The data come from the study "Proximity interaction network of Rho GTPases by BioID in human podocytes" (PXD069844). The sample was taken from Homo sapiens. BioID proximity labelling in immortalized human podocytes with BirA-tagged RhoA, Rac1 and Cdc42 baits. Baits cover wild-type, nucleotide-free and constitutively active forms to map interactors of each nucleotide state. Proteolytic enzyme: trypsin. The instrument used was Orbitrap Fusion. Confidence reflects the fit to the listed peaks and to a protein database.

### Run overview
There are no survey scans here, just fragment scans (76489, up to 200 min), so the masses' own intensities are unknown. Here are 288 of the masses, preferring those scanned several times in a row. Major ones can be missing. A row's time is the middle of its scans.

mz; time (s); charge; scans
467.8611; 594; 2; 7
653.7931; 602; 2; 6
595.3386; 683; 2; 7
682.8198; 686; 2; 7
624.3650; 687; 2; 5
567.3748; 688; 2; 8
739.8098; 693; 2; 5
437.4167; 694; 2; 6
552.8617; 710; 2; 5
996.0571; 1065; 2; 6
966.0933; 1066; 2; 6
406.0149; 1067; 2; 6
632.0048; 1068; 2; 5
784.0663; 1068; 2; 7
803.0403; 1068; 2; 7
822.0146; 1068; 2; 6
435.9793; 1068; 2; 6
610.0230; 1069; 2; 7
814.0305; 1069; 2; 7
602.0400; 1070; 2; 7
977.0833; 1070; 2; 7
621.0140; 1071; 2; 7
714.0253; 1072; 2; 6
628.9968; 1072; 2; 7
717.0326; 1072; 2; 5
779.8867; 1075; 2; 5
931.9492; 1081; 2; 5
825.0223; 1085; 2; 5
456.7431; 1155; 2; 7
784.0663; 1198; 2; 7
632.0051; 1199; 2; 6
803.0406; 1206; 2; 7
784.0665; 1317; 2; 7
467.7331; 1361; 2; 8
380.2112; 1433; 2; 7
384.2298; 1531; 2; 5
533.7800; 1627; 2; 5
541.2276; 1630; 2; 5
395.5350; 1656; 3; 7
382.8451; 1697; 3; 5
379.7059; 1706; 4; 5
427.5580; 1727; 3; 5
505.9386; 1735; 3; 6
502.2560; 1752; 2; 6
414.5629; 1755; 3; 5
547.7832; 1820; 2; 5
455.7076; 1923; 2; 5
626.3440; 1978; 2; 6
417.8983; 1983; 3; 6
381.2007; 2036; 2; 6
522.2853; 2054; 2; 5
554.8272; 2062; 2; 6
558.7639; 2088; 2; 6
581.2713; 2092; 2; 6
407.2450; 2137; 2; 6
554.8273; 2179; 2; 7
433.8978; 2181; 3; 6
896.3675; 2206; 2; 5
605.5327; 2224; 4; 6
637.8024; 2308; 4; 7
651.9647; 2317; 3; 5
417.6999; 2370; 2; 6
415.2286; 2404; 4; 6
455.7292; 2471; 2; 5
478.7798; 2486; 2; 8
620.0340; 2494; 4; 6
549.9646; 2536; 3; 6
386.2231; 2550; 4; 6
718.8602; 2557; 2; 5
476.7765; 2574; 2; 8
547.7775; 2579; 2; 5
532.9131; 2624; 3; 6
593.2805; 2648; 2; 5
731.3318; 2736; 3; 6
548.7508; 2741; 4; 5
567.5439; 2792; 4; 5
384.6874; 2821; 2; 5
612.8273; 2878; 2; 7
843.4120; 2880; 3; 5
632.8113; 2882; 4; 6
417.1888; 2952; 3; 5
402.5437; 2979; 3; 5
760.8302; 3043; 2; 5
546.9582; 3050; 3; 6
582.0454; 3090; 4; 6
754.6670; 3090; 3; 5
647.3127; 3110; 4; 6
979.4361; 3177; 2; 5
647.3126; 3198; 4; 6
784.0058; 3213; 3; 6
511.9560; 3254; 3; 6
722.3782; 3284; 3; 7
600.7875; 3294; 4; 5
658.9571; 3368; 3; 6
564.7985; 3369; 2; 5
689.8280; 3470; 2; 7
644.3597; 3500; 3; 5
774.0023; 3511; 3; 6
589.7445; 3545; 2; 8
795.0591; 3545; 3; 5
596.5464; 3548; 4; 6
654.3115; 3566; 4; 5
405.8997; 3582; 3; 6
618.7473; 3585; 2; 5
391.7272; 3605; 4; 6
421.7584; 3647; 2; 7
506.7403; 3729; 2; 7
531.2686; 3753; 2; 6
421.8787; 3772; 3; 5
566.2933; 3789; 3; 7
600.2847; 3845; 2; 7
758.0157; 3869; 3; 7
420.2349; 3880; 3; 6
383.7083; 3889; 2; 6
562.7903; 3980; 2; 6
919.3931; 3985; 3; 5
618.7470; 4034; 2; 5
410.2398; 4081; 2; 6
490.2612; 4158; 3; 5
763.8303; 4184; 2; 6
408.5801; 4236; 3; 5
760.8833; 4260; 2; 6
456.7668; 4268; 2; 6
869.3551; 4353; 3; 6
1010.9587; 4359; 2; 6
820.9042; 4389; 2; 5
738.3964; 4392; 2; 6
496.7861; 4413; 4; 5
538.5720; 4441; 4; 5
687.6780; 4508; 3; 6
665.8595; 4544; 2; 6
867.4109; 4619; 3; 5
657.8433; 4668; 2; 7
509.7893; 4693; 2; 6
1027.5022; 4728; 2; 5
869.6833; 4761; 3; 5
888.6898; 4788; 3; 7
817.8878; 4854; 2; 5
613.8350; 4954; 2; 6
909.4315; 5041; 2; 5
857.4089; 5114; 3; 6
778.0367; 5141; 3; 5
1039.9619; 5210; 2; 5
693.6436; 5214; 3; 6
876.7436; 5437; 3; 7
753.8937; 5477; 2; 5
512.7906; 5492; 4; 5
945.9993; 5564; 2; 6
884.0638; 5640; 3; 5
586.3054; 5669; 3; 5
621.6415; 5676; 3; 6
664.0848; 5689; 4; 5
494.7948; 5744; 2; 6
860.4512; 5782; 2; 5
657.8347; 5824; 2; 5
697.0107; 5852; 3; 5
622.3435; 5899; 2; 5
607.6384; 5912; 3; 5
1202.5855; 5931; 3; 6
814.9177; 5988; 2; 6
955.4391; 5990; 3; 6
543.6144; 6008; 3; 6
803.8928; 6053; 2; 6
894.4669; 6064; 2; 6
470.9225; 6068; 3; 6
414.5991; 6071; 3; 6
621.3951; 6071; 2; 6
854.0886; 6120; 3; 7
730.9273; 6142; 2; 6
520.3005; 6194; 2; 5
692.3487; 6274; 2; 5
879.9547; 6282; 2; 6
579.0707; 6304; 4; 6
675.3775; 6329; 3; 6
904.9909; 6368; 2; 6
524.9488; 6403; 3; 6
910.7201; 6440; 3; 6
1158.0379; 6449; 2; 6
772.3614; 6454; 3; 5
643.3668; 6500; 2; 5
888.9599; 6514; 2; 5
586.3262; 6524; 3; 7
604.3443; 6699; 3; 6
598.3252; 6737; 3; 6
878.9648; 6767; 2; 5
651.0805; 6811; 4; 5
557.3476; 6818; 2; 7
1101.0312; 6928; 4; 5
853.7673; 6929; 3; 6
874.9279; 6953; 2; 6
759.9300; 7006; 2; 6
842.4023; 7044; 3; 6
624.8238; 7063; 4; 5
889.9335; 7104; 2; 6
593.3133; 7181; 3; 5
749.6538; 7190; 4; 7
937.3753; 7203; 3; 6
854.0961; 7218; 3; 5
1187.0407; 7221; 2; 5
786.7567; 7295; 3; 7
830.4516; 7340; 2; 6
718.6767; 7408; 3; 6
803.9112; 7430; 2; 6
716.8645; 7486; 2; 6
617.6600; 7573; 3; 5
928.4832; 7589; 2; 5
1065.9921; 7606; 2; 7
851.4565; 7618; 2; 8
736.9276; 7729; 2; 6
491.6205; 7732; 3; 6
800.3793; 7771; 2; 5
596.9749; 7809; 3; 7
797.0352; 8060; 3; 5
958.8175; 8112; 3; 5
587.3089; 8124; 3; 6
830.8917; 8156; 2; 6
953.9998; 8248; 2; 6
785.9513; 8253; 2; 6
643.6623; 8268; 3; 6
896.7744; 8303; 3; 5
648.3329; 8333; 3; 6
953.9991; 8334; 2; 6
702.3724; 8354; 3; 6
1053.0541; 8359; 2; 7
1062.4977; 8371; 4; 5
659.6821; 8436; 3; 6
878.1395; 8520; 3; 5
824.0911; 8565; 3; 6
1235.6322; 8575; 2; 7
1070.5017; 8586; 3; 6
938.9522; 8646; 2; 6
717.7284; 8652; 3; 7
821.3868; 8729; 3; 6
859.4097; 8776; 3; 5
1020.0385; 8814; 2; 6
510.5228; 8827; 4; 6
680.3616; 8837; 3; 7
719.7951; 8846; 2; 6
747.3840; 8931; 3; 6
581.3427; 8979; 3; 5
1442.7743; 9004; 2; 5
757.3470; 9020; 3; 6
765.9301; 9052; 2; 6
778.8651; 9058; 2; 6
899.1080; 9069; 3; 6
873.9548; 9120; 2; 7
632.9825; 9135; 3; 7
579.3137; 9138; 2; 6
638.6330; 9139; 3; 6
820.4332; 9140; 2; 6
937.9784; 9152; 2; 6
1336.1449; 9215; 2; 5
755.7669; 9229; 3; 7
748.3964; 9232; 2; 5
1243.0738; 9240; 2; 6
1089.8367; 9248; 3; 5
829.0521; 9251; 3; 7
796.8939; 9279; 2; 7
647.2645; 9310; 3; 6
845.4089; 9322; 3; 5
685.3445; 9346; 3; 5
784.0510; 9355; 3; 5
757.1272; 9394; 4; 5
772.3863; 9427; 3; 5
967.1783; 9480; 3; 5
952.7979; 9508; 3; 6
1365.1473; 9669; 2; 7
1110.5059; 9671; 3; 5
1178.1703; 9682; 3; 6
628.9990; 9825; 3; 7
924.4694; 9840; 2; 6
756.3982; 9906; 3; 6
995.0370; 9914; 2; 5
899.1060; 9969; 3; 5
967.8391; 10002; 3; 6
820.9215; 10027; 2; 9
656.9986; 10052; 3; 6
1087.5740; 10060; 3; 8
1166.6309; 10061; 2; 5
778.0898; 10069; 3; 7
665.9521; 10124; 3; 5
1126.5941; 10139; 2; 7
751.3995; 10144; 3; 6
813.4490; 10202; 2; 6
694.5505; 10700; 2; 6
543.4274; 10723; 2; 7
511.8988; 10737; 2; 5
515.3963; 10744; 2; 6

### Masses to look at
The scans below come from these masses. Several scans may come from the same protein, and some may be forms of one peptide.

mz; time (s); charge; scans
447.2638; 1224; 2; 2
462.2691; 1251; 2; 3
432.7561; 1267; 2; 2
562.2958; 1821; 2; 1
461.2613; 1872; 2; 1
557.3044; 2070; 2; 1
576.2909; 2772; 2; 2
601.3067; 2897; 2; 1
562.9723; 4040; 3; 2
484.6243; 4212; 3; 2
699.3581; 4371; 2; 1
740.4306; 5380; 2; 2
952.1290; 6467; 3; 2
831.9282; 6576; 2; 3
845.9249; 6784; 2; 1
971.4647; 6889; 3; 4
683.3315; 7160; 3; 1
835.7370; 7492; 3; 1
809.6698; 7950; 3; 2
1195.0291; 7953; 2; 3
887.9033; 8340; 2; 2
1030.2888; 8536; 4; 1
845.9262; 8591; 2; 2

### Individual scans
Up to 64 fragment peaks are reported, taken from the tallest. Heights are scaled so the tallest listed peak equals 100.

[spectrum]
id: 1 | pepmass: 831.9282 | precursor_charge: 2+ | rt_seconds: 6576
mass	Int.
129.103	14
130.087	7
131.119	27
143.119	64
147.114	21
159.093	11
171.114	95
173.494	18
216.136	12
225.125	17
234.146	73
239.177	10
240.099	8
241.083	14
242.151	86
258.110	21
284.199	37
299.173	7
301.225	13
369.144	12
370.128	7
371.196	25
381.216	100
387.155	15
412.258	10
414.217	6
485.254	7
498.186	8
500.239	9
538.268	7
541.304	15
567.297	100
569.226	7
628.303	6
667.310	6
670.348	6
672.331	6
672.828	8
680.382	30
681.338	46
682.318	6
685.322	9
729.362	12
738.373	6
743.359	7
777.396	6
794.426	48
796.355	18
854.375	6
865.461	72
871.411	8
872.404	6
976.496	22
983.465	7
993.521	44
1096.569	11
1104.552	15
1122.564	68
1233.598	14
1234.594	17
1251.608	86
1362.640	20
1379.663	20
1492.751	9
Call: AVLQEEQANLWFSK
Confidence in the match: confident
Next best: none in contention
From: pre-rRNA 2'-O-ribose RNA methyltransferase FTSJ3 (FTSJ3, Q8IY81)
Fragment ions: y1 at 147.114, y2 at 234.146, y3 at 381.216, y4 at 567.297, y5 at 680.382, y6 at 794.426, y7 at 865.461, y8 at 993.521, y9 at 1122.564, y10 at 1251.608, y11 at 1379.663, y12 at 1492.751, b2 at 171.114, b3 at 284.199, b4 at 412.258, b5 at 541.304, b6 at 670.348, b10 at 1096.569, y1-H2O at 129.103, y1-NH3 at 130.087, y2-H2O at 216.136, y6-NH3 at 777.396, y8-NH3 at 976.496, y9-H2O at 1104.552, y10-H2O at 1233.598, y11-NH3 at 1362.640, y11-H2O++ at 681.338, y12-NH3++ at 738.373, a2 at 143.119, internal-QE-H2O at 240.099, internal-LQ at 242.151, internal-QE at 258.110, internal-ANL at 299.173, internal-QEE-H2O at 369.144, internal-LQE at 371.196, internal-QEE at 387.155, internal-NLW at 414.217, internal-ANLW at 485.254, internal-LQEE at 500.239, immonium W at 159.093, y10-H2O M+1 at 1234.594

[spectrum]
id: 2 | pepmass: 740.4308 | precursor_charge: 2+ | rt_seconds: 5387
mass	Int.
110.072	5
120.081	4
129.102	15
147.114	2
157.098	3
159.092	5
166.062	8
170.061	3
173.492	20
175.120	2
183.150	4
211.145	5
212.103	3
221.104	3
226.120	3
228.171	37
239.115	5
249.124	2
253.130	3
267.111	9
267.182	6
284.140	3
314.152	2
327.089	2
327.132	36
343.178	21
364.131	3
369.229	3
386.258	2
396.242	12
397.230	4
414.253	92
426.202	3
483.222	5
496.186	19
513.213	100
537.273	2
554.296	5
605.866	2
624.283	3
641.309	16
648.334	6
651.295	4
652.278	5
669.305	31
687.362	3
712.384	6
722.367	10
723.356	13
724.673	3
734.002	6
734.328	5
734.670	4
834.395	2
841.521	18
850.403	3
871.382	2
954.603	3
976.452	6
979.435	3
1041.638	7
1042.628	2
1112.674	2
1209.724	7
Call: K[Formyl]NPASLPLTQAALK
Confidence in the match: doubtful
Next best: [Formyl]-KNPASLPLTQAALK, doubtful
From: Treacle protein (TCOF1, Q13428), if the peptide is right
Fragment ions (best match): y1 at 147.114, y8 at 841.521, y9 at 954.603, y10 at 1041.638, y11 at 1112.674, y12 at 1209.724, b2-H2O at 253.130, a1 at 129.102

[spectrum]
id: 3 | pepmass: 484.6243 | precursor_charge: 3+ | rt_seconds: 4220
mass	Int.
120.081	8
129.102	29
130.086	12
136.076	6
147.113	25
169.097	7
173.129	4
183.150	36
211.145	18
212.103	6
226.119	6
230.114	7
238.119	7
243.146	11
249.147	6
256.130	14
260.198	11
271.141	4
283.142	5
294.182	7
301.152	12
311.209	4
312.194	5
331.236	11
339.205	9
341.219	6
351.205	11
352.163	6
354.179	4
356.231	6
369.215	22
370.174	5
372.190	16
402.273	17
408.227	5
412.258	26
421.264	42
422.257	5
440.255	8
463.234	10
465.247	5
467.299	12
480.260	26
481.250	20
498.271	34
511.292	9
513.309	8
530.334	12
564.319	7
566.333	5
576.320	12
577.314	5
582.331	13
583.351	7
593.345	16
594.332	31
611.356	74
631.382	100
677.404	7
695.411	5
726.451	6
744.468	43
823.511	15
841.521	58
Call: KNPASLPLTQAALK
Confidence in the match: confident
Next best: none in contention
From: Treacle protein (TCOF1, Q13428)
Fragment ions: y1 at 147.113, y2 at 260.198, y3 at 331.236, y4 at 402.273, y5 at 530.334, y6 at 631.382, y7 at 744.468, y8 at 841.521, y8++ at 421.264, b2 at 243.146, b5 at 498.271, b6 at 611.356, y1-H2O at 129.102, y1-NH3 at 130.086, y5-NH3 at 513.309, y7-H2O at 726.451, y8-H2O at 823.511, y8-H2O++ at 412.258, b2-NH3 at 226.119, b5-H2O at 480.260, b6-H2O at 593.345, b6-NH3 at 594.332, internal-PA at 169.097, internal-LP-CO at 183.150, internal-LP at 211.145, internal-NP at 212.103, internal-TQ at 230.114, internal-PAS-H2O at 238.119, internal-PAS at 256.130, internal-QAA at 271.141, internal-NPA at 283.142, internal-PLT-H2O at 294.182, internal-TQA at 301.152, internal-PLT at 312.194, internal-PASL at 369.215, internal-NPAS at 370.174, internal-TQAA at 372.190, internal-PLTQ at 440.255, internal-PLTQA at 511.292, internal-PLTQAA at 582.331

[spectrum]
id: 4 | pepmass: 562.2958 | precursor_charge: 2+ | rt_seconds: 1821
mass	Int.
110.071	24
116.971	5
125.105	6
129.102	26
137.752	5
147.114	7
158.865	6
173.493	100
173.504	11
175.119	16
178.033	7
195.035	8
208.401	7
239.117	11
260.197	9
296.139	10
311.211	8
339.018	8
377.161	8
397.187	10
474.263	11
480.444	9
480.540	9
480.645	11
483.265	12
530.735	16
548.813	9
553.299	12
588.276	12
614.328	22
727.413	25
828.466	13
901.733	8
Call: SAHTLGPTPSR
Confidence in the match: confident
Next best: none in contention
From: Treacle protein (TCOF1, Q13428)
Fragment ions: y1 at 175.119, y6 at 614.328, y7 at 727.413, y8 at 828.466, y9++ at 483.265, b3 at 296.139, b4 at 397.187, y9-H2O++ at 474.263, p-H2O++ at 553.299, immonium H at 110.071

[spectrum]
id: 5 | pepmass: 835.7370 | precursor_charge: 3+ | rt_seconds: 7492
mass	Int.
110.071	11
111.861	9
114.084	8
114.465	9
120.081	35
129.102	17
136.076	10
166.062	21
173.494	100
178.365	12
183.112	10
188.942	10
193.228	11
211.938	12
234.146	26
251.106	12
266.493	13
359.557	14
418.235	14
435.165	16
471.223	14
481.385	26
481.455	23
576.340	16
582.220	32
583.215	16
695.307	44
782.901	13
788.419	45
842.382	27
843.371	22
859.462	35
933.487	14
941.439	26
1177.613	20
Call: [Formyl]-HESAEIFVVC[Carboxymethyl]QGFLAPDKVDSK
Confidence in the match: tentative
Next best: none in contention
From: pre-rRNA 2'-O-ribose RNA methyltransferase FTSJ3 (FTSJ3, Q8IY81), if the peptide is right
Fragment ions: y2 at 234.146, y5 at 576.340, y7 at 788.419, y8 at 859.462, y14++ at 782.901, b1 at 166.062, b5 at 582.220, b6 at 695.307, b7 at 842.382, b8 at 941.439, b8++ at 471.223, y1-H2O at 129.102, b4-H2O at 435.165, immonium H at 110.071, immonium F at 120.081

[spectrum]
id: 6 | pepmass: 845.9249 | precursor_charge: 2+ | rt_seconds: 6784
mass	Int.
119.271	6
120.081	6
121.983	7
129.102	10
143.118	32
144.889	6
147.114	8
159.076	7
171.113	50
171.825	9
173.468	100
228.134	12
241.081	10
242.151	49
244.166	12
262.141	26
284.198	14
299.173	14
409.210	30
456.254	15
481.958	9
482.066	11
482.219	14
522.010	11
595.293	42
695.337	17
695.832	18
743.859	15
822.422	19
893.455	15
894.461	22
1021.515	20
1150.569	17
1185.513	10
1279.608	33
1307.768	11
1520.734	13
Compared with scan 1, the neutral mass is about 27.99 Da heavier. Recurring here: that scan's b2, b3 and y1. Moved by the same mass: scan 1's y2 to 262.141, y3 to 409.210, y4 to 595.293, y6 to 822.422, y7 to 893.455.
Call: AVLQEEQANLWFS[Formyl]K
Confidence in the match: fairly confident
Next best: none in contention
From: pre-rRNA 2'-O-ribose RNA methyltransferase FTSJ3 (FTSJ3, Q8IY81)
Fragment ions: y1 at 147.114, y2 at 262.141, y3 at 409.210, y4 at 595.293, y6 at 822.422, y7 at 893.455, y8 at 1021.515, y9 at 1150.569, y10 at 1279.608, y12 at 1520.734, b2 at 171.113, b3 at 284.198, y1-H2O at 129.102, y11-H2O++ at 695.337, y11-NH3++ at 695.832, a2 at 143.118, internal-NL at 228.134, internal-LQ at 242.151, internal-ANL at 299.173, immonium F at 120.081

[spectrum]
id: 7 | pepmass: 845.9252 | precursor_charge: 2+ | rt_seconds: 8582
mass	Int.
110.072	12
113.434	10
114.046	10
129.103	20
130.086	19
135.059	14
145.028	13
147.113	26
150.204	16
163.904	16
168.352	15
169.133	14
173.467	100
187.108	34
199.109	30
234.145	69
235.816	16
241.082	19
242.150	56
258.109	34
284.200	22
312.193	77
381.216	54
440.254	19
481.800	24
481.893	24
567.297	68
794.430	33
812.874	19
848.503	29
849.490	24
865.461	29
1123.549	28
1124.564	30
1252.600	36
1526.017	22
Against scan 1, this peptide measures about 27.99 Da heavier. Shared peaks include scan 1's y1, y2, y3, y4, y6 and y7. Moved by the same mass: that scan's b2 to 199.109, b3 to 312.193, b4 to 440.254, b10 to 1124.564.
Call: [Formyl]-AVLQEEQANLWFSK
Confidence in the match: fairly confident
Next best: none in contention
From: pre-rRNA 2'-O-ribose RNA methyltransferase FTSJ3 (FTSJ3, Q8IY81)
Fragment ions: y1 at 147.113, y2 at 234.145, y3 at 381.216, y4 at 567.297, y6 at 794.430, y7 at 865.461, b2 at 199.109, b3 at 312.193, b4 at 440.254, b10 at 1124.564, y1-H2O at 129.103, y1-NH3 at 130.086, a3 at 284.200, internal-LQ at 242.150, internal-QE at 258.109

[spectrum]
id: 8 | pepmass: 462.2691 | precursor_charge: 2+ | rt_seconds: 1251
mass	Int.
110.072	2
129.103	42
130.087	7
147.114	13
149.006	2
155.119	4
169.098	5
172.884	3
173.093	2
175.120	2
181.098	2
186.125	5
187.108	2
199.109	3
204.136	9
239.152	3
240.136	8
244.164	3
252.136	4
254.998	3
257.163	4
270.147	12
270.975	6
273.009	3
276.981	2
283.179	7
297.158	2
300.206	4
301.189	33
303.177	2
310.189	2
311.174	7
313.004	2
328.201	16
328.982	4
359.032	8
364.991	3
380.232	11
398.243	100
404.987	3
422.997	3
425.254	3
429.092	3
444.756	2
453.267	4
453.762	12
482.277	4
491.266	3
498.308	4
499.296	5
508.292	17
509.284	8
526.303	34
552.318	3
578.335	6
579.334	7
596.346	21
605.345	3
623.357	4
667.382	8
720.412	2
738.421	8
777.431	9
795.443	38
Call: KGAAPTPPGK
Confidence in the match: confident
Next best: none in contention
From: Treacle protein (TCOF1, Q13428)
Fragment ions: y1 at 147.114, y2 at 204.136, y3 at 301.189, y4 at 398.243, y5 at 499.296, y6 at 596.346, y7 at 667.382, y8 at 738.421, y9 at 795.443, b2 at 186.125, b3 at 257.163, b4 at 328.201, b5 at 425.254, b6 at 526.303, b7 at 623.357, b8 at 720.412, b9 at 777.431, y1-H2O at 129.103, y1-NH3 at 130.087, y2-NH3 at 187.108, y3-H2O at 283.179, y4-H2O at 380.232, y6-H2O at 578.335, b2-NH3 at 169.098, b3-H2O at 239.152, b3-NH3 at 240.136, b4-H2O at 310.189, b4-NH3 at 311.174, b6-H2O at 508.292, b7-H2O at 605.345, b7-H2O++ at 303.177, a4 at 300.206, a6 at 498.308, p-H2O++ at 453.267, p-NH3++ at 453.762, internal-PT-H2O at 181.098, internal-PT at 199.109, internal-PPG at 252.136, internal-APT at 270.147, internal-GAAP at 297.158

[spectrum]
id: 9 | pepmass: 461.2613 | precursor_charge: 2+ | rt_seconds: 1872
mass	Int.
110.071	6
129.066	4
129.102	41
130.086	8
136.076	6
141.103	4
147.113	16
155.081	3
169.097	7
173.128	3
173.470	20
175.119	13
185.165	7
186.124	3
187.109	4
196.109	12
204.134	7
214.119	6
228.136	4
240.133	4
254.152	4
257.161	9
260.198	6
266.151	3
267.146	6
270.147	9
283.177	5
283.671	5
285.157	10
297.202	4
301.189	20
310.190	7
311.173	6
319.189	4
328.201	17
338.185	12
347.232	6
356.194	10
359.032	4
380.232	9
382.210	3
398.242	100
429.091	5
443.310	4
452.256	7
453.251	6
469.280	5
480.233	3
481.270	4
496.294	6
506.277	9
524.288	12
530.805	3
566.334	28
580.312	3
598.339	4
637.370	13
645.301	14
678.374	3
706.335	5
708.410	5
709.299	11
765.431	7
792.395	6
Call: [Formyl]-KGAAPAPPGK
Confidence in the match: fairly confident
Next best: none in contention
From: Treacle protein (TCOF1, Q13428)
Fragment ions: y1 at 147.113, y2 at 204.134, y3 at 301.189, y4 at 398.242, y5 at 469.280, y6 at 566.334, y6++ at 283.671, y7 at 637.370, y7++ at 319.189, y8 at 708.410, y9 at 765.431, b2 at 214.119, b3 at 285.157, b4 at 356.194, b5 at 453.251, b6 at 524.288, b7++ at 311.173, y1-NH3 at 130.086, y2-NH3 at 187.109, y3-H2O at 283.177, y4-H2O at 380.232, b2-H2O at 196.109, b3-H2O at 267.146, b4-H2O at 338.185, b6-H2O at 506.277, a1 at 129.102, a2 at 186.124, a3 at 257.161, a4 at 328.201, a6 at 496.294, p-H2O++ at 452.256, internal-GA at 129.066, internal-AP-CO at 141.103, internal-PG at 155.081, internal-AP at 169.097, internal-AAP at 240.133, internal-PAP at 266.151

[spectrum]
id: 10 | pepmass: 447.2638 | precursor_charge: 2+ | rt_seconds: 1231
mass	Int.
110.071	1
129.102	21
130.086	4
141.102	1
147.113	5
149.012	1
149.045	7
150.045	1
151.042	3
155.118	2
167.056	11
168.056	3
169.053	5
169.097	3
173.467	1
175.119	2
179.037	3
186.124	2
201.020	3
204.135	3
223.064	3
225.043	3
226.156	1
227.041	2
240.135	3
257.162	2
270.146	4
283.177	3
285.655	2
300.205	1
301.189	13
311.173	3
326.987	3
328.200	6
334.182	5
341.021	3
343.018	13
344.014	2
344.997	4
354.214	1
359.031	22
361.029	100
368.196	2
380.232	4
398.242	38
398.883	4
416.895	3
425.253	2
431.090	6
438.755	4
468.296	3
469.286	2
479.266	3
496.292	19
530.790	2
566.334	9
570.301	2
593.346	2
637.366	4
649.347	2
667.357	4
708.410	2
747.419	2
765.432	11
Against scan 9, this peptide measures about 28.00 Da lighter. Recurring here: that scan's y2, y3, y4, y5, y6, y7, y8 and y9. Shifted by that mass: that scan's b2 to 186.124, b3 to 257.162, b4 to 328.200, b5 to 425.253, b6 to 496.292.
Call: KGAAPAPPGK
Confidence in the match: confident
Next best: none in contention
From: Treacle protein (TCOF1, Q13428)
Fragment ions: y1 at 147.113, y2 at 204.135, y3 at 301.189, y4 at 398.242, y5 at 469.286, y6 at 566.334, y7 at 637.366, y8 at 708.410, y9 at 765.432, b2 at 186.124, b3 at 257.162, b4 at 328.200, b5 at 425.253, b6 at 496.292, b7 at 593.346, b9 at 747.419, y1-H2O at 129.102, y1-NH3 at 130.086, y3-H2O at 283.177, y4-H2O at 380.232, b2-NH3 at 169.097, b3-NH3 at 240.135, b4-NH3 at 311.173, b6-NH3 at 479.266, a4 at 300.205, a6 at 468.296, p-NH3++ at 438.755

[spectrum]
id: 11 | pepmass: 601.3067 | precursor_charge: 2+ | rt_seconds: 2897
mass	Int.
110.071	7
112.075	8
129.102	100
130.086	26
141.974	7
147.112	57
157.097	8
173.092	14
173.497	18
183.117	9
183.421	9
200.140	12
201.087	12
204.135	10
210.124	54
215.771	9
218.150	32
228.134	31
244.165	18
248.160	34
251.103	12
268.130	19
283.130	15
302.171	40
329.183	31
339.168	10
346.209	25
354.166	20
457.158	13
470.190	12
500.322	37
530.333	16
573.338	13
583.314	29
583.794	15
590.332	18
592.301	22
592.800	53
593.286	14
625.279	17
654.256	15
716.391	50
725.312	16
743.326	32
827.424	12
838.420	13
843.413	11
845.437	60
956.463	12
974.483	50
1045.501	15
Call: [Formyl]-KAEEDAALQAK
Confidence in the match: fairly confident
Next best: none in contention
From: Treacle protein (TCOF1, Q13428)
Fragment ions: y1 at 147.112, y2 at 218.150, y3 at 346.209, y5 at 530.333, y7 at 716.391, y8 at 845.437, y9 at 974.483, y10 at 1045.501, b1 at 157.097, b2 at 228.134, b7 at 743.326, y1-NH3 at 130.086, y8-H2O at 827.424, y9-H2O at 956.463, b2-H2O at 210.124, b3-H2O at 339.168, b7-H2O at 725.312, a1 at 129.102, a2 at 200.140, a3 at 329.183, p-H2O++ at 592.301, p-NH3++ at 592.800, internal-AE-CO at 173.092, internal-AE at 201.087

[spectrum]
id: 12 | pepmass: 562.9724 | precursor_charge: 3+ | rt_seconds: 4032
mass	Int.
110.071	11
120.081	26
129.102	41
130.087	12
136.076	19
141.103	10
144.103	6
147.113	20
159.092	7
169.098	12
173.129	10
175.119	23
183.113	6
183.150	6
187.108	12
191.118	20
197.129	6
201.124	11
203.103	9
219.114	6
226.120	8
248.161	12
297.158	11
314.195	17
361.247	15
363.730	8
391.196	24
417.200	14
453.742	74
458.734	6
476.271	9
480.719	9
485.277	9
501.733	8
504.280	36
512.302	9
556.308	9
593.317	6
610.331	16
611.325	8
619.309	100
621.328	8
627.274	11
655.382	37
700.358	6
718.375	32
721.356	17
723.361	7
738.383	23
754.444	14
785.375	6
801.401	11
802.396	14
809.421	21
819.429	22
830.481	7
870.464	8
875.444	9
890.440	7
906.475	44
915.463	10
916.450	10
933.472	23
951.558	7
Call: KK[Formyl]AEAVVNTVDISER
Confidence in the match: leaning
Next best: K[Formyl]KAEAVVNTVDISER, doubtful; [Formyl]-KKAEAVVNTVDISER, doubtful
From: pre-rRNA 2'-O-ribose RNA methyltransferase FTSJ3 (FTSJ3, Q8IY81)
Fragment ions (best match): y1 at 175.119, y3 at 391.196, y4 at 504.280, y5 at 619.309, y6 at 718.375, y7 at 819.429, y8 at 933.472, b4 at 485.277, b5 at 556.308, b6 at 655.382, b7 at 754.444, y6-H2O at 700.358, y7-H2O at 801.401, y7-NH3 at 802.396, y8-H2O at 915.463, y8-NH3 at 916.450, y11-NH3++ at 593.317, b9-H2O++ at 476.271

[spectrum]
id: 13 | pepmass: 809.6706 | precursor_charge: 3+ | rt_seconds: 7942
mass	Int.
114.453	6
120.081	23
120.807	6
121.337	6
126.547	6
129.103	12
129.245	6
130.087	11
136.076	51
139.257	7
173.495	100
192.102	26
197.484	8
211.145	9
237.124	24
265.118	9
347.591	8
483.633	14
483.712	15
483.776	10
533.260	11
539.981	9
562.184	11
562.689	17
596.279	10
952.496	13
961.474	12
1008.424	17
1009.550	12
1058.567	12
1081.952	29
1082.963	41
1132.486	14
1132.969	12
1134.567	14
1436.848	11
Call: YTFNEDEGELPEWFVQEEK plus a calcium ion in place of two protons (+37.947 Da), site not determined
Confidence in the match: tentative
Next best: none in contention
From: pre-rRNA 2'-O-ribose RNA methyltransferase FTSJ3 (FTSJ3, Q8IY81), if the peptide is right
Fragment ions: y4 at 533.260, y9++ at 596.279, y16++ at 1008.424, y17++ at 1081.952, y18++ at 1132.486, b2 at 265.118, y1-H2O at 129.103, y1-NH3 at 130.087, a2 at 237.124, immonium F at 120.081, immonium Y at 136.076

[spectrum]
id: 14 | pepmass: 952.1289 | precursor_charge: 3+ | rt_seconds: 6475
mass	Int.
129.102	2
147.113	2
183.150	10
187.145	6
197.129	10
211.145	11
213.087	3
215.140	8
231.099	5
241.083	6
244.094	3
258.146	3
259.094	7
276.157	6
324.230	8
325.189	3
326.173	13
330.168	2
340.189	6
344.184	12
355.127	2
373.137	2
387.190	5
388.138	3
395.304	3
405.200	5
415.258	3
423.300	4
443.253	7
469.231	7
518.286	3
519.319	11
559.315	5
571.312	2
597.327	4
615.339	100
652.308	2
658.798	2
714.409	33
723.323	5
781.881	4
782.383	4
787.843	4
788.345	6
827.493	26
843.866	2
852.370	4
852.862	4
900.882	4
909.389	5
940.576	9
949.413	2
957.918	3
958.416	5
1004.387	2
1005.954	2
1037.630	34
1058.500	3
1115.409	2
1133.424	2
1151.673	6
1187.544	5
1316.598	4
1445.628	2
Call: LTEVQDDKEEEEEENPLLVPLEEK
Confidence in the match: confident
Next best: none in contention
From: pre-rRNA 2'-O-ribose RNA methyltransferase FTSJ3 (FTSJ3, Q8IY81)
Fragment ions: y1 at 147.113, y2 at 276.157, y3 at 405.200, y4 at 518.286, y5 at 615.339, y6 at 714.409, y7 at 827.493, y8 at 940.576, y9 at 1037.630, y9++ at 519.319, y10 at 1151.673, b2 at 215.140, b3 at 344.184, b4 at 443.253, b5 at 571.312, b9 at 1058.500, b10 at 1187.544, b11 at 1316.598, b11++ at 658.798, b12 at 1445.628, b12++ at 723.323, b13++ at 787.843, b14++ at 852.370, b15++ at 909.389, b16++ at 957.918, y1-H2O at 129.102, y2-H2O at 258.146, y3-H2O at 387.190, y5-H2O at 597.327, b2-H2O at 197.129, b3-H2O at 326.173, b15-NH3++ at 900.882, a2 at 187.145, a4 at 415.258, internal-PL-CO at 183.150, internal-PL at 211.145, internal-TE-H2O at 213.087, internal-TE at 231.099, internal-EE-H2O at 241.083, internal-QD at 244.094, internal-EE at 259.094, internal-PLL at 324.230, internal-NPL at 325.189, internal-TEV at 330.168, internal-PLE at 340.189, internal-EEN-H2O at 355.127, internal-EEN at 373.137, internal-EEE at 388.138, internal-PLLV at 423.300, internal-PLEE at 469.231, b13++ M+1 at 788.345, b16++ M+1 at 958.416

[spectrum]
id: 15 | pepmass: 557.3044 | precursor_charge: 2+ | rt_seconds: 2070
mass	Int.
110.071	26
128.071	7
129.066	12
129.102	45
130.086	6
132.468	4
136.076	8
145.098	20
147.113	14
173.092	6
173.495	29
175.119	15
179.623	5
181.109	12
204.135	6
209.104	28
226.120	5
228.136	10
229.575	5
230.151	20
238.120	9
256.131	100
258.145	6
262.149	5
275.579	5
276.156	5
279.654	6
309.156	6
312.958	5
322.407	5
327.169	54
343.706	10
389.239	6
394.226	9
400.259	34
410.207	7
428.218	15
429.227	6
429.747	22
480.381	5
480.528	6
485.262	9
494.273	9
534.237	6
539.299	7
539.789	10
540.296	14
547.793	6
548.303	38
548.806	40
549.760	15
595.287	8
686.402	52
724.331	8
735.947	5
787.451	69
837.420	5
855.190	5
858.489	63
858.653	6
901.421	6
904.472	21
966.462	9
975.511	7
Call: [Formyl]-VQATKPQASR
Confidence in the match: fairly confident
Next best: none in contention
From: pre-rRNA 2'-O-ribose RNA methyltransferase FTSJ3 (FTSJ3, Q8IY81)
Fragment ions: y1 at 175.119, y2 at 262.149, y5++ at 279.654, y6 at 686.402, y6++ at 343.706, y7 at 787.451, y7++ at 394.226, y8 at 858.489, y8++ at 429.747, b1 at 128.071, b2 at 256.131, b3 at 327.169, b4 at 428.218, y5-H2O at 540.296, y9-NH3++ at 485.262, b2-H2O at 238.120, b3-H2O at 309.156, b4-H2O at 410.207, a2 at 228.136, p-H2O++ at 548.303, p-NH3++ at 548.806, internal-AT-CO at 145.098, internal-AT at 173.092, internal-PQ at 226.120, internal-TK at 230.151

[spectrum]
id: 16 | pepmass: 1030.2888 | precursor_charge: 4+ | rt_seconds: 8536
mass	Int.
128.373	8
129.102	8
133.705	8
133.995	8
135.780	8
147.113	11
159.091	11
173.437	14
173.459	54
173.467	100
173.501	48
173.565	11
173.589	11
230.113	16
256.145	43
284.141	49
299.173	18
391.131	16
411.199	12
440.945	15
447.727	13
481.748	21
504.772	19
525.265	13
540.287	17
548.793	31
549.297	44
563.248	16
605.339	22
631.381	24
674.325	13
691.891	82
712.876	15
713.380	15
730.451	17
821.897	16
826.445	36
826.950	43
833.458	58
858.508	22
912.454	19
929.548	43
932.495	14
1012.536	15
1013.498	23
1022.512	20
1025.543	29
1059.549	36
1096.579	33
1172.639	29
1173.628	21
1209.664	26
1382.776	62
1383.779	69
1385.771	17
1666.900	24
Call: KGAGNPQASTLALQSNITQC[Carboxymethyl]LLGQPWPLNEAQVQASVVK
Confidence in the match: fairly confident
Next best: none in contention
From: Treacle protein (TCOF1, Q13428)
Fragment ions: y1 at 147.113, y6 at 631.381, y7 at 730.451, y8 at 858.508, y9 at 929.548, y11 at 1172.639, y13 at 1382.776, y13++ at 691.891, y15++ at 833.458, b10 at 912.454, b11 at 1025.543, b12 at 1096.579, b12++ at 548.793, b13 at 1209.664, b13++ at 605.339, b15++ at 712.876, b17++ at 826.445, y1-H2O at 129.102, b5-NH3 at 411.199, b10-H2O++ at 447.727, b12-NH3++ at 540.287, b19-NH3++ at 932.495, internal-TQ at 230.113, internal-PW-CO at 256.145, internal-PW at 284.141, internal-LGQ at 299.173, internal-TQC[Carboxymethyl] at 391.131, immonium W at 159.091, b15++ M+1 at 713.380, b17++ M+1 at 826.950, y13 M+1 at 1383.779

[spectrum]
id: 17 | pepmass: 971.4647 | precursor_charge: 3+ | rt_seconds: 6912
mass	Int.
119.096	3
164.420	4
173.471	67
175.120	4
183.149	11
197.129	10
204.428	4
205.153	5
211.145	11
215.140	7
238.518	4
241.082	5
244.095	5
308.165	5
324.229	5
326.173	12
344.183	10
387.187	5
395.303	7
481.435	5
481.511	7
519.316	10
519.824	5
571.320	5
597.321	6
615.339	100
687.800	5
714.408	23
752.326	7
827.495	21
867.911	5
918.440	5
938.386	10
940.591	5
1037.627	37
Call: LTEVQDDK[Carboxymethyl]EEEEEENPLLVPLEEK
Confidence in the match: doubtful
Next best: none in contention
From: pre-rRNA 2'-O-ribose RNA methyltransferase FTSJ3 (FTSJ3, Q8IY81), if the peptide is right
Fragment ions: y5 at 615.339, y6 at 714.408, y7 at 827.495, y8 at 940.591, y9 at 1037.627, y9++ at 519.316, b2 at 215.140, b3 at 344.183, b5 at 571.320, b11++ at 687.800, b12++ at 752.326, b15++ at 938.386, y3-H2O at 387.187, y5-H2O at 597.321, b2-H2O at 197.129, b3-H2O at 326.173, internal-PL-CO at 183.149, internal-PL at 211.145, internal-QD at 244.095, internal-PLL at 324.229

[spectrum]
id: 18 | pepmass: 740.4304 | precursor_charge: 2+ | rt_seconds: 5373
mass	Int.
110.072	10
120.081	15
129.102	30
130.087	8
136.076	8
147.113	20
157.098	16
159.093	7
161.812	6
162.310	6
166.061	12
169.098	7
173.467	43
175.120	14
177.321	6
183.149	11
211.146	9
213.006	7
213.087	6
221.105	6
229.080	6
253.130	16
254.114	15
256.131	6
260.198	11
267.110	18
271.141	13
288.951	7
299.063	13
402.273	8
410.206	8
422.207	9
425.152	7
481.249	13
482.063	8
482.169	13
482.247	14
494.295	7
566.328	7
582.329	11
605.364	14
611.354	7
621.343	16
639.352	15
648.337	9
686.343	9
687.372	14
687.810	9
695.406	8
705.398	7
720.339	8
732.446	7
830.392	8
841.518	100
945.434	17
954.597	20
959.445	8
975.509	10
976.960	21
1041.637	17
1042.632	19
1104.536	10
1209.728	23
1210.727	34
Relative to scan 3, this peptide measures about 28.00 Da heavier. Recurring here: that scan's y1, y2, y4 and y8. Moved by the same mass: that scan's b2 to 271.141, b6 to 639.352.
Call: [Formyl]-KNPASLPLTQAALK
Confidence in the match: leaning
Next best: K[Formyl]NPASLPLTQAALK, doubtful
From: Treacle protein (TCOF1, Q13428)
Fragment ions (best match): y1 at 147.113, y2 at 260.198, y4 at 402.273, y8 at 841.518, y9 at 954.597, y10 at 1041.637, y12 at 1209.728, y12++ at 605.364, b1 at 157.098, b2 at 271.141, b6 at 639.352, y1-NH3 at 130.087, b2-H2O at 253.130, b2-NH3 at 254.114, b4-NH3 at 422.207, b6-H2O at 621.343, a1 at 129.102, a6 at 611.354, internal-PA at 169.098, internal-LP-CO at 183.149, internal-LP at 211.146, internal-PAS at 256.131, internal-PLTQAA at 582.329, y10 M+1 at 1042.632, y12 M+1 at 1210.727

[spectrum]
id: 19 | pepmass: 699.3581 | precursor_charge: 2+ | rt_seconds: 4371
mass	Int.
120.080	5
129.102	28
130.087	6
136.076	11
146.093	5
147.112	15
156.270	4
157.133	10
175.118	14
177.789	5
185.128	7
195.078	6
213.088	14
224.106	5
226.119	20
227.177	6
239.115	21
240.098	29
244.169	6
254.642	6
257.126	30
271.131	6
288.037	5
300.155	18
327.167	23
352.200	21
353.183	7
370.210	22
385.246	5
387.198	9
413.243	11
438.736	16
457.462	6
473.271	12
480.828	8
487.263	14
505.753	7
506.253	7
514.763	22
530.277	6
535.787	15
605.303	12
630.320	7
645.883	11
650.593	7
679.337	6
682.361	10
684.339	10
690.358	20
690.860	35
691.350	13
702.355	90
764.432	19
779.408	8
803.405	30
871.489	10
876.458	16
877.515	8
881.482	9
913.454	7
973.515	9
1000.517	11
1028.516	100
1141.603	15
Call: QQLPQTPPSC[Carboxymethyl]LK
Confidence in the match: confident
Next best: none in contention
From: pre-rRNA 2'-O-ribose RNA methyltransferase FTSJ3 (FTSJ3, Q8IY81)
Fragment ions: y1 at 147.112, y5 at 605.303, y6 at 702.355, y7 at 803.405, y9 at 1028.516, y9++ at 514.763, y10 at 1141.603, b2 at 257.126, b3 at 370.210, y1-H2O at 129.102, y1-NH3 at 130.087, y6-H2O at 684.339, y8-H2O at 913.454, y9-H2O++ at 505.753, y9-NH3++ at 506.253, b2-H2O at 239.115, b2-NH3 at 240.098, b3-H2O at 352.200, b3-NH3 at 353.183, p-H2O++ at 690.358, p-NH3++ at 690.860, internal-PQ at 226.119, internal-PQT at 327.167

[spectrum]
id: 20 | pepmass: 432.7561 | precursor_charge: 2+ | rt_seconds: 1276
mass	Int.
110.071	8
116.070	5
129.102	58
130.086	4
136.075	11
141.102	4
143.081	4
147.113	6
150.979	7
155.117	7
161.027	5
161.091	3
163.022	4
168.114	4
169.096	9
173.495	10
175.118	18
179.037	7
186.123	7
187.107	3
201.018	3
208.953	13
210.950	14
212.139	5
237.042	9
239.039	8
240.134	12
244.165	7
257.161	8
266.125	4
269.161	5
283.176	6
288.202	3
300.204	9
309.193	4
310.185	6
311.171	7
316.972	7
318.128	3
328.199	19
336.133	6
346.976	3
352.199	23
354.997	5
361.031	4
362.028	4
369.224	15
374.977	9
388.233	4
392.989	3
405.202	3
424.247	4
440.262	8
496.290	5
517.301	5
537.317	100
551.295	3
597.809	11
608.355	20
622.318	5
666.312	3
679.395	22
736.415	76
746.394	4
Call: KGAAPAPPR
Confidence in the match: confident
Next best: none in contention
From: Treacle protein (TCOF1, Q13428)
Fragment ions: y1 at 175.118, y3 at 369.224, y4 at 440.262, y5 at 537.317, y5++ at 269.161, y6 at 608.355, y7 at 679.395, y8 at 736.415, b2 at 186.123, b3 at 257.161, b4 at 328.199, b6 at 496.290, y3-NH3 at 352.199, b2-H2O at 168.114, b2-NH3 at 169.096, b3-NH3 at 240.134, b4-H2O at 310.185, b4-NH3 at 311.171, a4 at 300.204, p-NH3++ at 424.247, internal-AA at 143.081

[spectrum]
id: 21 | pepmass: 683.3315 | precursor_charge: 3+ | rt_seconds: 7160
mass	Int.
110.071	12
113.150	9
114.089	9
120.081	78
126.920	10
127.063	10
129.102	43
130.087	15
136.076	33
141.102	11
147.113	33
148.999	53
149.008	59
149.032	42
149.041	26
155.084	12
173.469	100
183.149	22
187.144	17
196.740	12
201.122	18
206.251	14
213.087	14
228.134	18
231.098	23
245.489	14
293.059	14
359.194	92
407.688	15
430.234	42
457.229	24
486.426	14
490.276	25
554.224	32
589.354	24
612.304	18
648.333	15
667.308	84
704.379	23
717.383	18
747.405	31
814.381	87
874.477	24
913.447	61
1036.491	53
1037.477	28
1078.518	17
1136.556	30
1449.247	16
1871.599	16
Call: HESAEIFVVC[Carboxymethyl]QGFLAPDK
Confidence in the match: confident
Next best: none in contention
From: pre-rRNA 2'-O-ribose RNA methyltransferase FTSJ3 (FTSJ3, Q8IY81)
Fragment ions: y1 at 147.113, y3 at 359.194, y4 at 430.234, y7 at 747.405, y9 at 1036.491, b5 at 554.224, b6 at 667.308, b7 at 814.381, b7++ at 407.688, b8 at 913.447, b8++ at 457.229, y1-H2O at 129.102, y1-NH3 at 130.087, internal-PD at 213.087, immonium H at 110.071, immonium F at 120.081

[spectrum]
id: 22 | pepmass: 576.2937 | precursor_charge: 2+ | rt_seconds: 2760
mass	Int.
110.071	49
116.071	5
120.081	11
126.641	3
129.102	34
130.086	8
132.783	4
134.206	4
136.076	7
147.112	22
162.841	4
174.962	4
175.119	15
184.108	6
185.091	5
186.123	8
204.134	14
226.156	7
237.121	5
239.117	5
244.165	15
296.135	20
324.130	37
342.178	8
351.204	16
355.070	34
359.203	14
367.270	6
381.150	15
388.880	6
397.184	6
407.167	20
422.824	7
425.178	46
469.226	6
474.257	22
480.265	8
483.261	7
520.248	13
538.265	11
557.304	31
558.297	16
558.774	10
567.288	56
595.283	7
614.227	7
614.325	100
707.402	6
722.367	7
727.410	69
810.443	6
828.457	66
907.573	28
Compared with scan 4, this peptide measures about 28.00 Da heavier. Recurring here: scan 4's y1, y6, y7, y8 and y9++. Moved by the same mass: that scan's b3 to 324.130, b4 to 425.178.
Call: [Formyl]-SAHTLGPTPSR
Confidence in the match: leaning
Next best: S[Formyl]AHTLGPTPSR, doubtful
From: Treacle protein (TCOF1, Q13428)
Fragment ions (best match): y1 at 175.119, y3 at 359.203, y5 at 557.304, y6 at 614.325, y7 at 727.410, y8 at 828.457, y9++ at 483.261, b3 at 324.130, b4 at 425.178, b5 at 538.265, b6 at 595.283, y3-NH3 at 342.178, y8-H2O at 810.443, y9-H2O++ at 474.257, b4-H2O at 407.167, b5-H2O at 520.248, a3 at 296.135, a4 at 397.184, p-H2O++ at 567.288, internal-PS at 185.091, immonium H at 110.071

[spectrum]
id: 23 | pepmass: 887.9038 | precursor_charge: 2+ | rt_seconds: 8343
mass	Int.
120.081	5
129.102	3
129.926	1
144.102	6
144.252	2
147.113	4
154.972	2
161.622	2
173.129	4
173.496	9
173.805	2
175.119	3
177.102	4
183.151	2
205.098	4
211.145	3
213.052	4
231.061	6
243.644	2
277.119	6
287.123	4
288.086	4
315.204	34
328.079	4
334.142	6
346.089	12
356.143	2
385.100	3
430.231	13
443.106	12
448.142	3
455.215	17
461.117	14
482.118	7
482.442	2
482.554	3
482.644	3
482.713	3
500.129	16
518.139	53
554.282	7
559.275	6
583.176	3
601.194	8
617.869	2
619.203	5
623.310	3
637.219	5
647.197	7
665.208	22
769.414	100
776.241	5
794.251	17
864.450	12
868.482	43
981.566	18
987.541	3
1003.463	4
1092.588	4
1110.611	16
Call: [Formyl]-SDDDGFEIVPIEDPAK
Confidence in the match: fairly confident
Next best: none in contention
From: pre-rRNA 2'-O-ribose RNA methyltransferase FTSJ3 (FTSJ3, Q8IY81)
Fragment ions: y1 at 147.113, y3 at 315.204, y4 at 430.231, y5 at 559.275, y7 at 769.414, y8 at 868.482, y9 at 981.566, y10 at 1110.611, b2 at 231.061, b3 at 346.089, b4 at 461.117, b5 at 518.139, b6 at 665.208, b7 at 794.251, y1-H2O at 129.102, y10-H2O at 1092.588, b2-H2O at 213.052, b3-H2O at 328.079, b4-H2O at 443.106, b5-H2O at 500.129, b6-H2O at 647.197, b7-H2O at 776.241, internal-GF-CO at 177.102, internal-PI-CO at 183.151, internal-GF at 205.098, internal-PI at 211.145, internal-FE at 277.119, internal-DDG at 288.086, internal-GFE at 334.142, internal-PIED at 455.215, internal-PIEDPA at 623.310, immonium F at 120.081

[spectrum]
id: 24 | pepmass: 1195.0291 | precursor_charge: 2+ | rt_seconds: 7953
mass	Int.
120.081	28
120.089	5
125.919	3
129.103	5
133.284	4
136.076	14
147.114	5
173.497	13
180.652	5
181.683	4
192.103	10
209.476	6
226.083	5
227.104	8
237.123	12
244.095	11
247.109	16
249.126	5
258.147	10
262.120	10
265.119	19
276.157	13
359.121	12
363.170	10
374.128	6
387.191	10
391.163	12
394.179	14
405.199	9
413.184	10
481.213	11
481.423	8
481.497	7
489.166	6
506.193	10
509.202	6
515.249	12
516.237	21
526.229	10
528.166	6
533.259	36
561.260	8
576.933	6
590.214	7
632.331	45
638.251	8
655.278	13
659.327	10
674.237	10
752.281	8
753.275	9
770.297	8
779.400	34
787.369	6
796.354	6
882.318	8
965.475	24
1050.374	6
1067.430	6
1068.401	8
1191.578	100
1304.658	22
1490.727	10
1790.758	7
Call: YTFNEDEGELPEWFVQEEK
Confidence in the match: confident
Next best: none in contention
From: pre-rRNA 2'-O-ribose RNA methyltransferase FTSJ3 (FTSJ3, Q8IY81)
Fragment ions: y1 at 147.114, y2 at 276.157, y3 at 405.199, y4 at 533.259, y5 at 632.331, y6 at 779.400, y7 at 965.475, y9 at 1191.578, y10 at 1304.658, y12 at 1490.727, b2 at 265.119, b4 at 526.229, b5 at 655.278, b6 at 770.297, y1-H2O at 129.103, y2-H2O at 258.147, y3-H2O at 387.191, y4-H2O at 515.249, y4-NH3 at 516.237, b2-H2O at 247.109, b3-H2O at 394.179, b4-NH3 at 509.202, b5-NH3 at 638.251, b6-H2O at 752.281, b6-NH3 at 753.275, b7-NH3 at 882.318, a2 at 237.123, internal-NE-H2O at 226.083, internal-PE at 227.104, internal-NE at 244.095, internal-TF at 249.126, internal-FN at 262.120, internal-NED at 359.121, internal-TFN at 363.170, internal-FNE at 391.163, internal-PEW at 413.184, internal-FNED at 506.193, internal-PEWFV at 659.327, immonium F at 120.081, immonium Y at 136.076

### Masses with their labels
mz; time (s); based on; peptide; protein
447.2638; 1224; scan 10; KGAAPAPPGK; TCOF1
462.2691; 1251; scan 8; KGAAPTPPGK; TCOF1
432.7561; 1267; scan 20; KGAAPAPPR; TCOF1
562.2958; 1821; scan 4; SAHTLGPTPSR; TCOF1
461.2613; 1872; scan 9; [Formyl]-KGAAPAPPGK; TCOF1
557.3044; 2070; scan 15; [Formyl]-VQATKPQASR; FTSJ3
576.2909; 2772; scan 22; [Formyl]-SAHTLGPTPSR (site uncertain); TCOF1
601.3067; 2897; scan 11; [Formyl]-KAEEDAALQAK; TCOF1
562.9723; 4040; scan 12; KK[Formyl]AEAVVNTVDISER (site uncertain); FTSJ3
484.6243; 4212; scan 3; KNPASLPLTQAALK; TCOF1
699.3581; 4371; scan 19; QQLPQTPPSC[Carboxymethyl]LK; FTSJ3
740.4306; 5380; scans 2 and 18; [Formyl]-KNPASLPLTQAALK (site uncertain); TCOF1
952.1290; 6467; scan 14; LTEVQDDKEEEEEENPLLVPLEEK; FTSJ3
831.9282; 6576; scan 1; AVLQEEQANLWFSK; FTSJ3
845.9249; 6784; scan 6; AVLQEEQANLWFS[Formyl]K; FTSJ3
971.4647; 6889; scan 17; LTEVQDDK[Carboxymethyl]EEEEEENPLLVPLEEK (only a guess); FTSJ3, if the peptide is right
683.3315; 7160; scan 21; HESAEIFVVC[Carboxymethyl]QGFLAPDK; FTSJ3
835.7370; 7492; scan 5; [Formyl]-HESAEIFVVC[Carboxymethyl]QGFLAPDKVDSK (only a guess); FTSJ3, if the peptide is right
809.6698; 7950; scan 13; YTFNEDEGELPEWFVQEEK + a calcium ion in place of two protons (+37.947 Da) (site open) (only a guess); FTSJ3, if the peptide is right
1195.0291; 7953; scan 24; YTFNEDEGELPEWFVQEEK; FTSJ3
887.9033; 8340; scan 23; [Formyl]-SDDDGFEIVPIEDPAK; FTSJ3
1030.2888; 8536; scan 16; KGAGNPQASTLALQSNITQC[Carboxymethyl]LLGQPWPLNEAQVQASVVK; TCOF1
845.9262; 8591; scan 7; [Formyl]-AVLQEEQANLWFSK; FTSJ3

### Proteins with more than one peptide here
- Scans 1, 6, 7, 12, 14, 15, 19, 21, 23 and 24: 8 peptides of pre-rRNA 2'-O-ribose RNA methyltransferase FTSJ3 (FTSJ3, Q8IY81). These scans cover residues 178-205, 495-532, 568-579, 644-659, 692-710 and 762-776 of its 847 residues. Scans 5, 13 and 17 may belong here too.
- Scans 3, 4, 8, 9, 10, 11, 16, 18, 20 and 22: 7 peptides of Treacle protein (TCOF1, Q13428). These scans cover residues 64-74, 384-393, 449-457, 909-918, 1065-1078, 1168-1178 and 1279-1317 of its 1488 residues. Scan 2 may belong here too.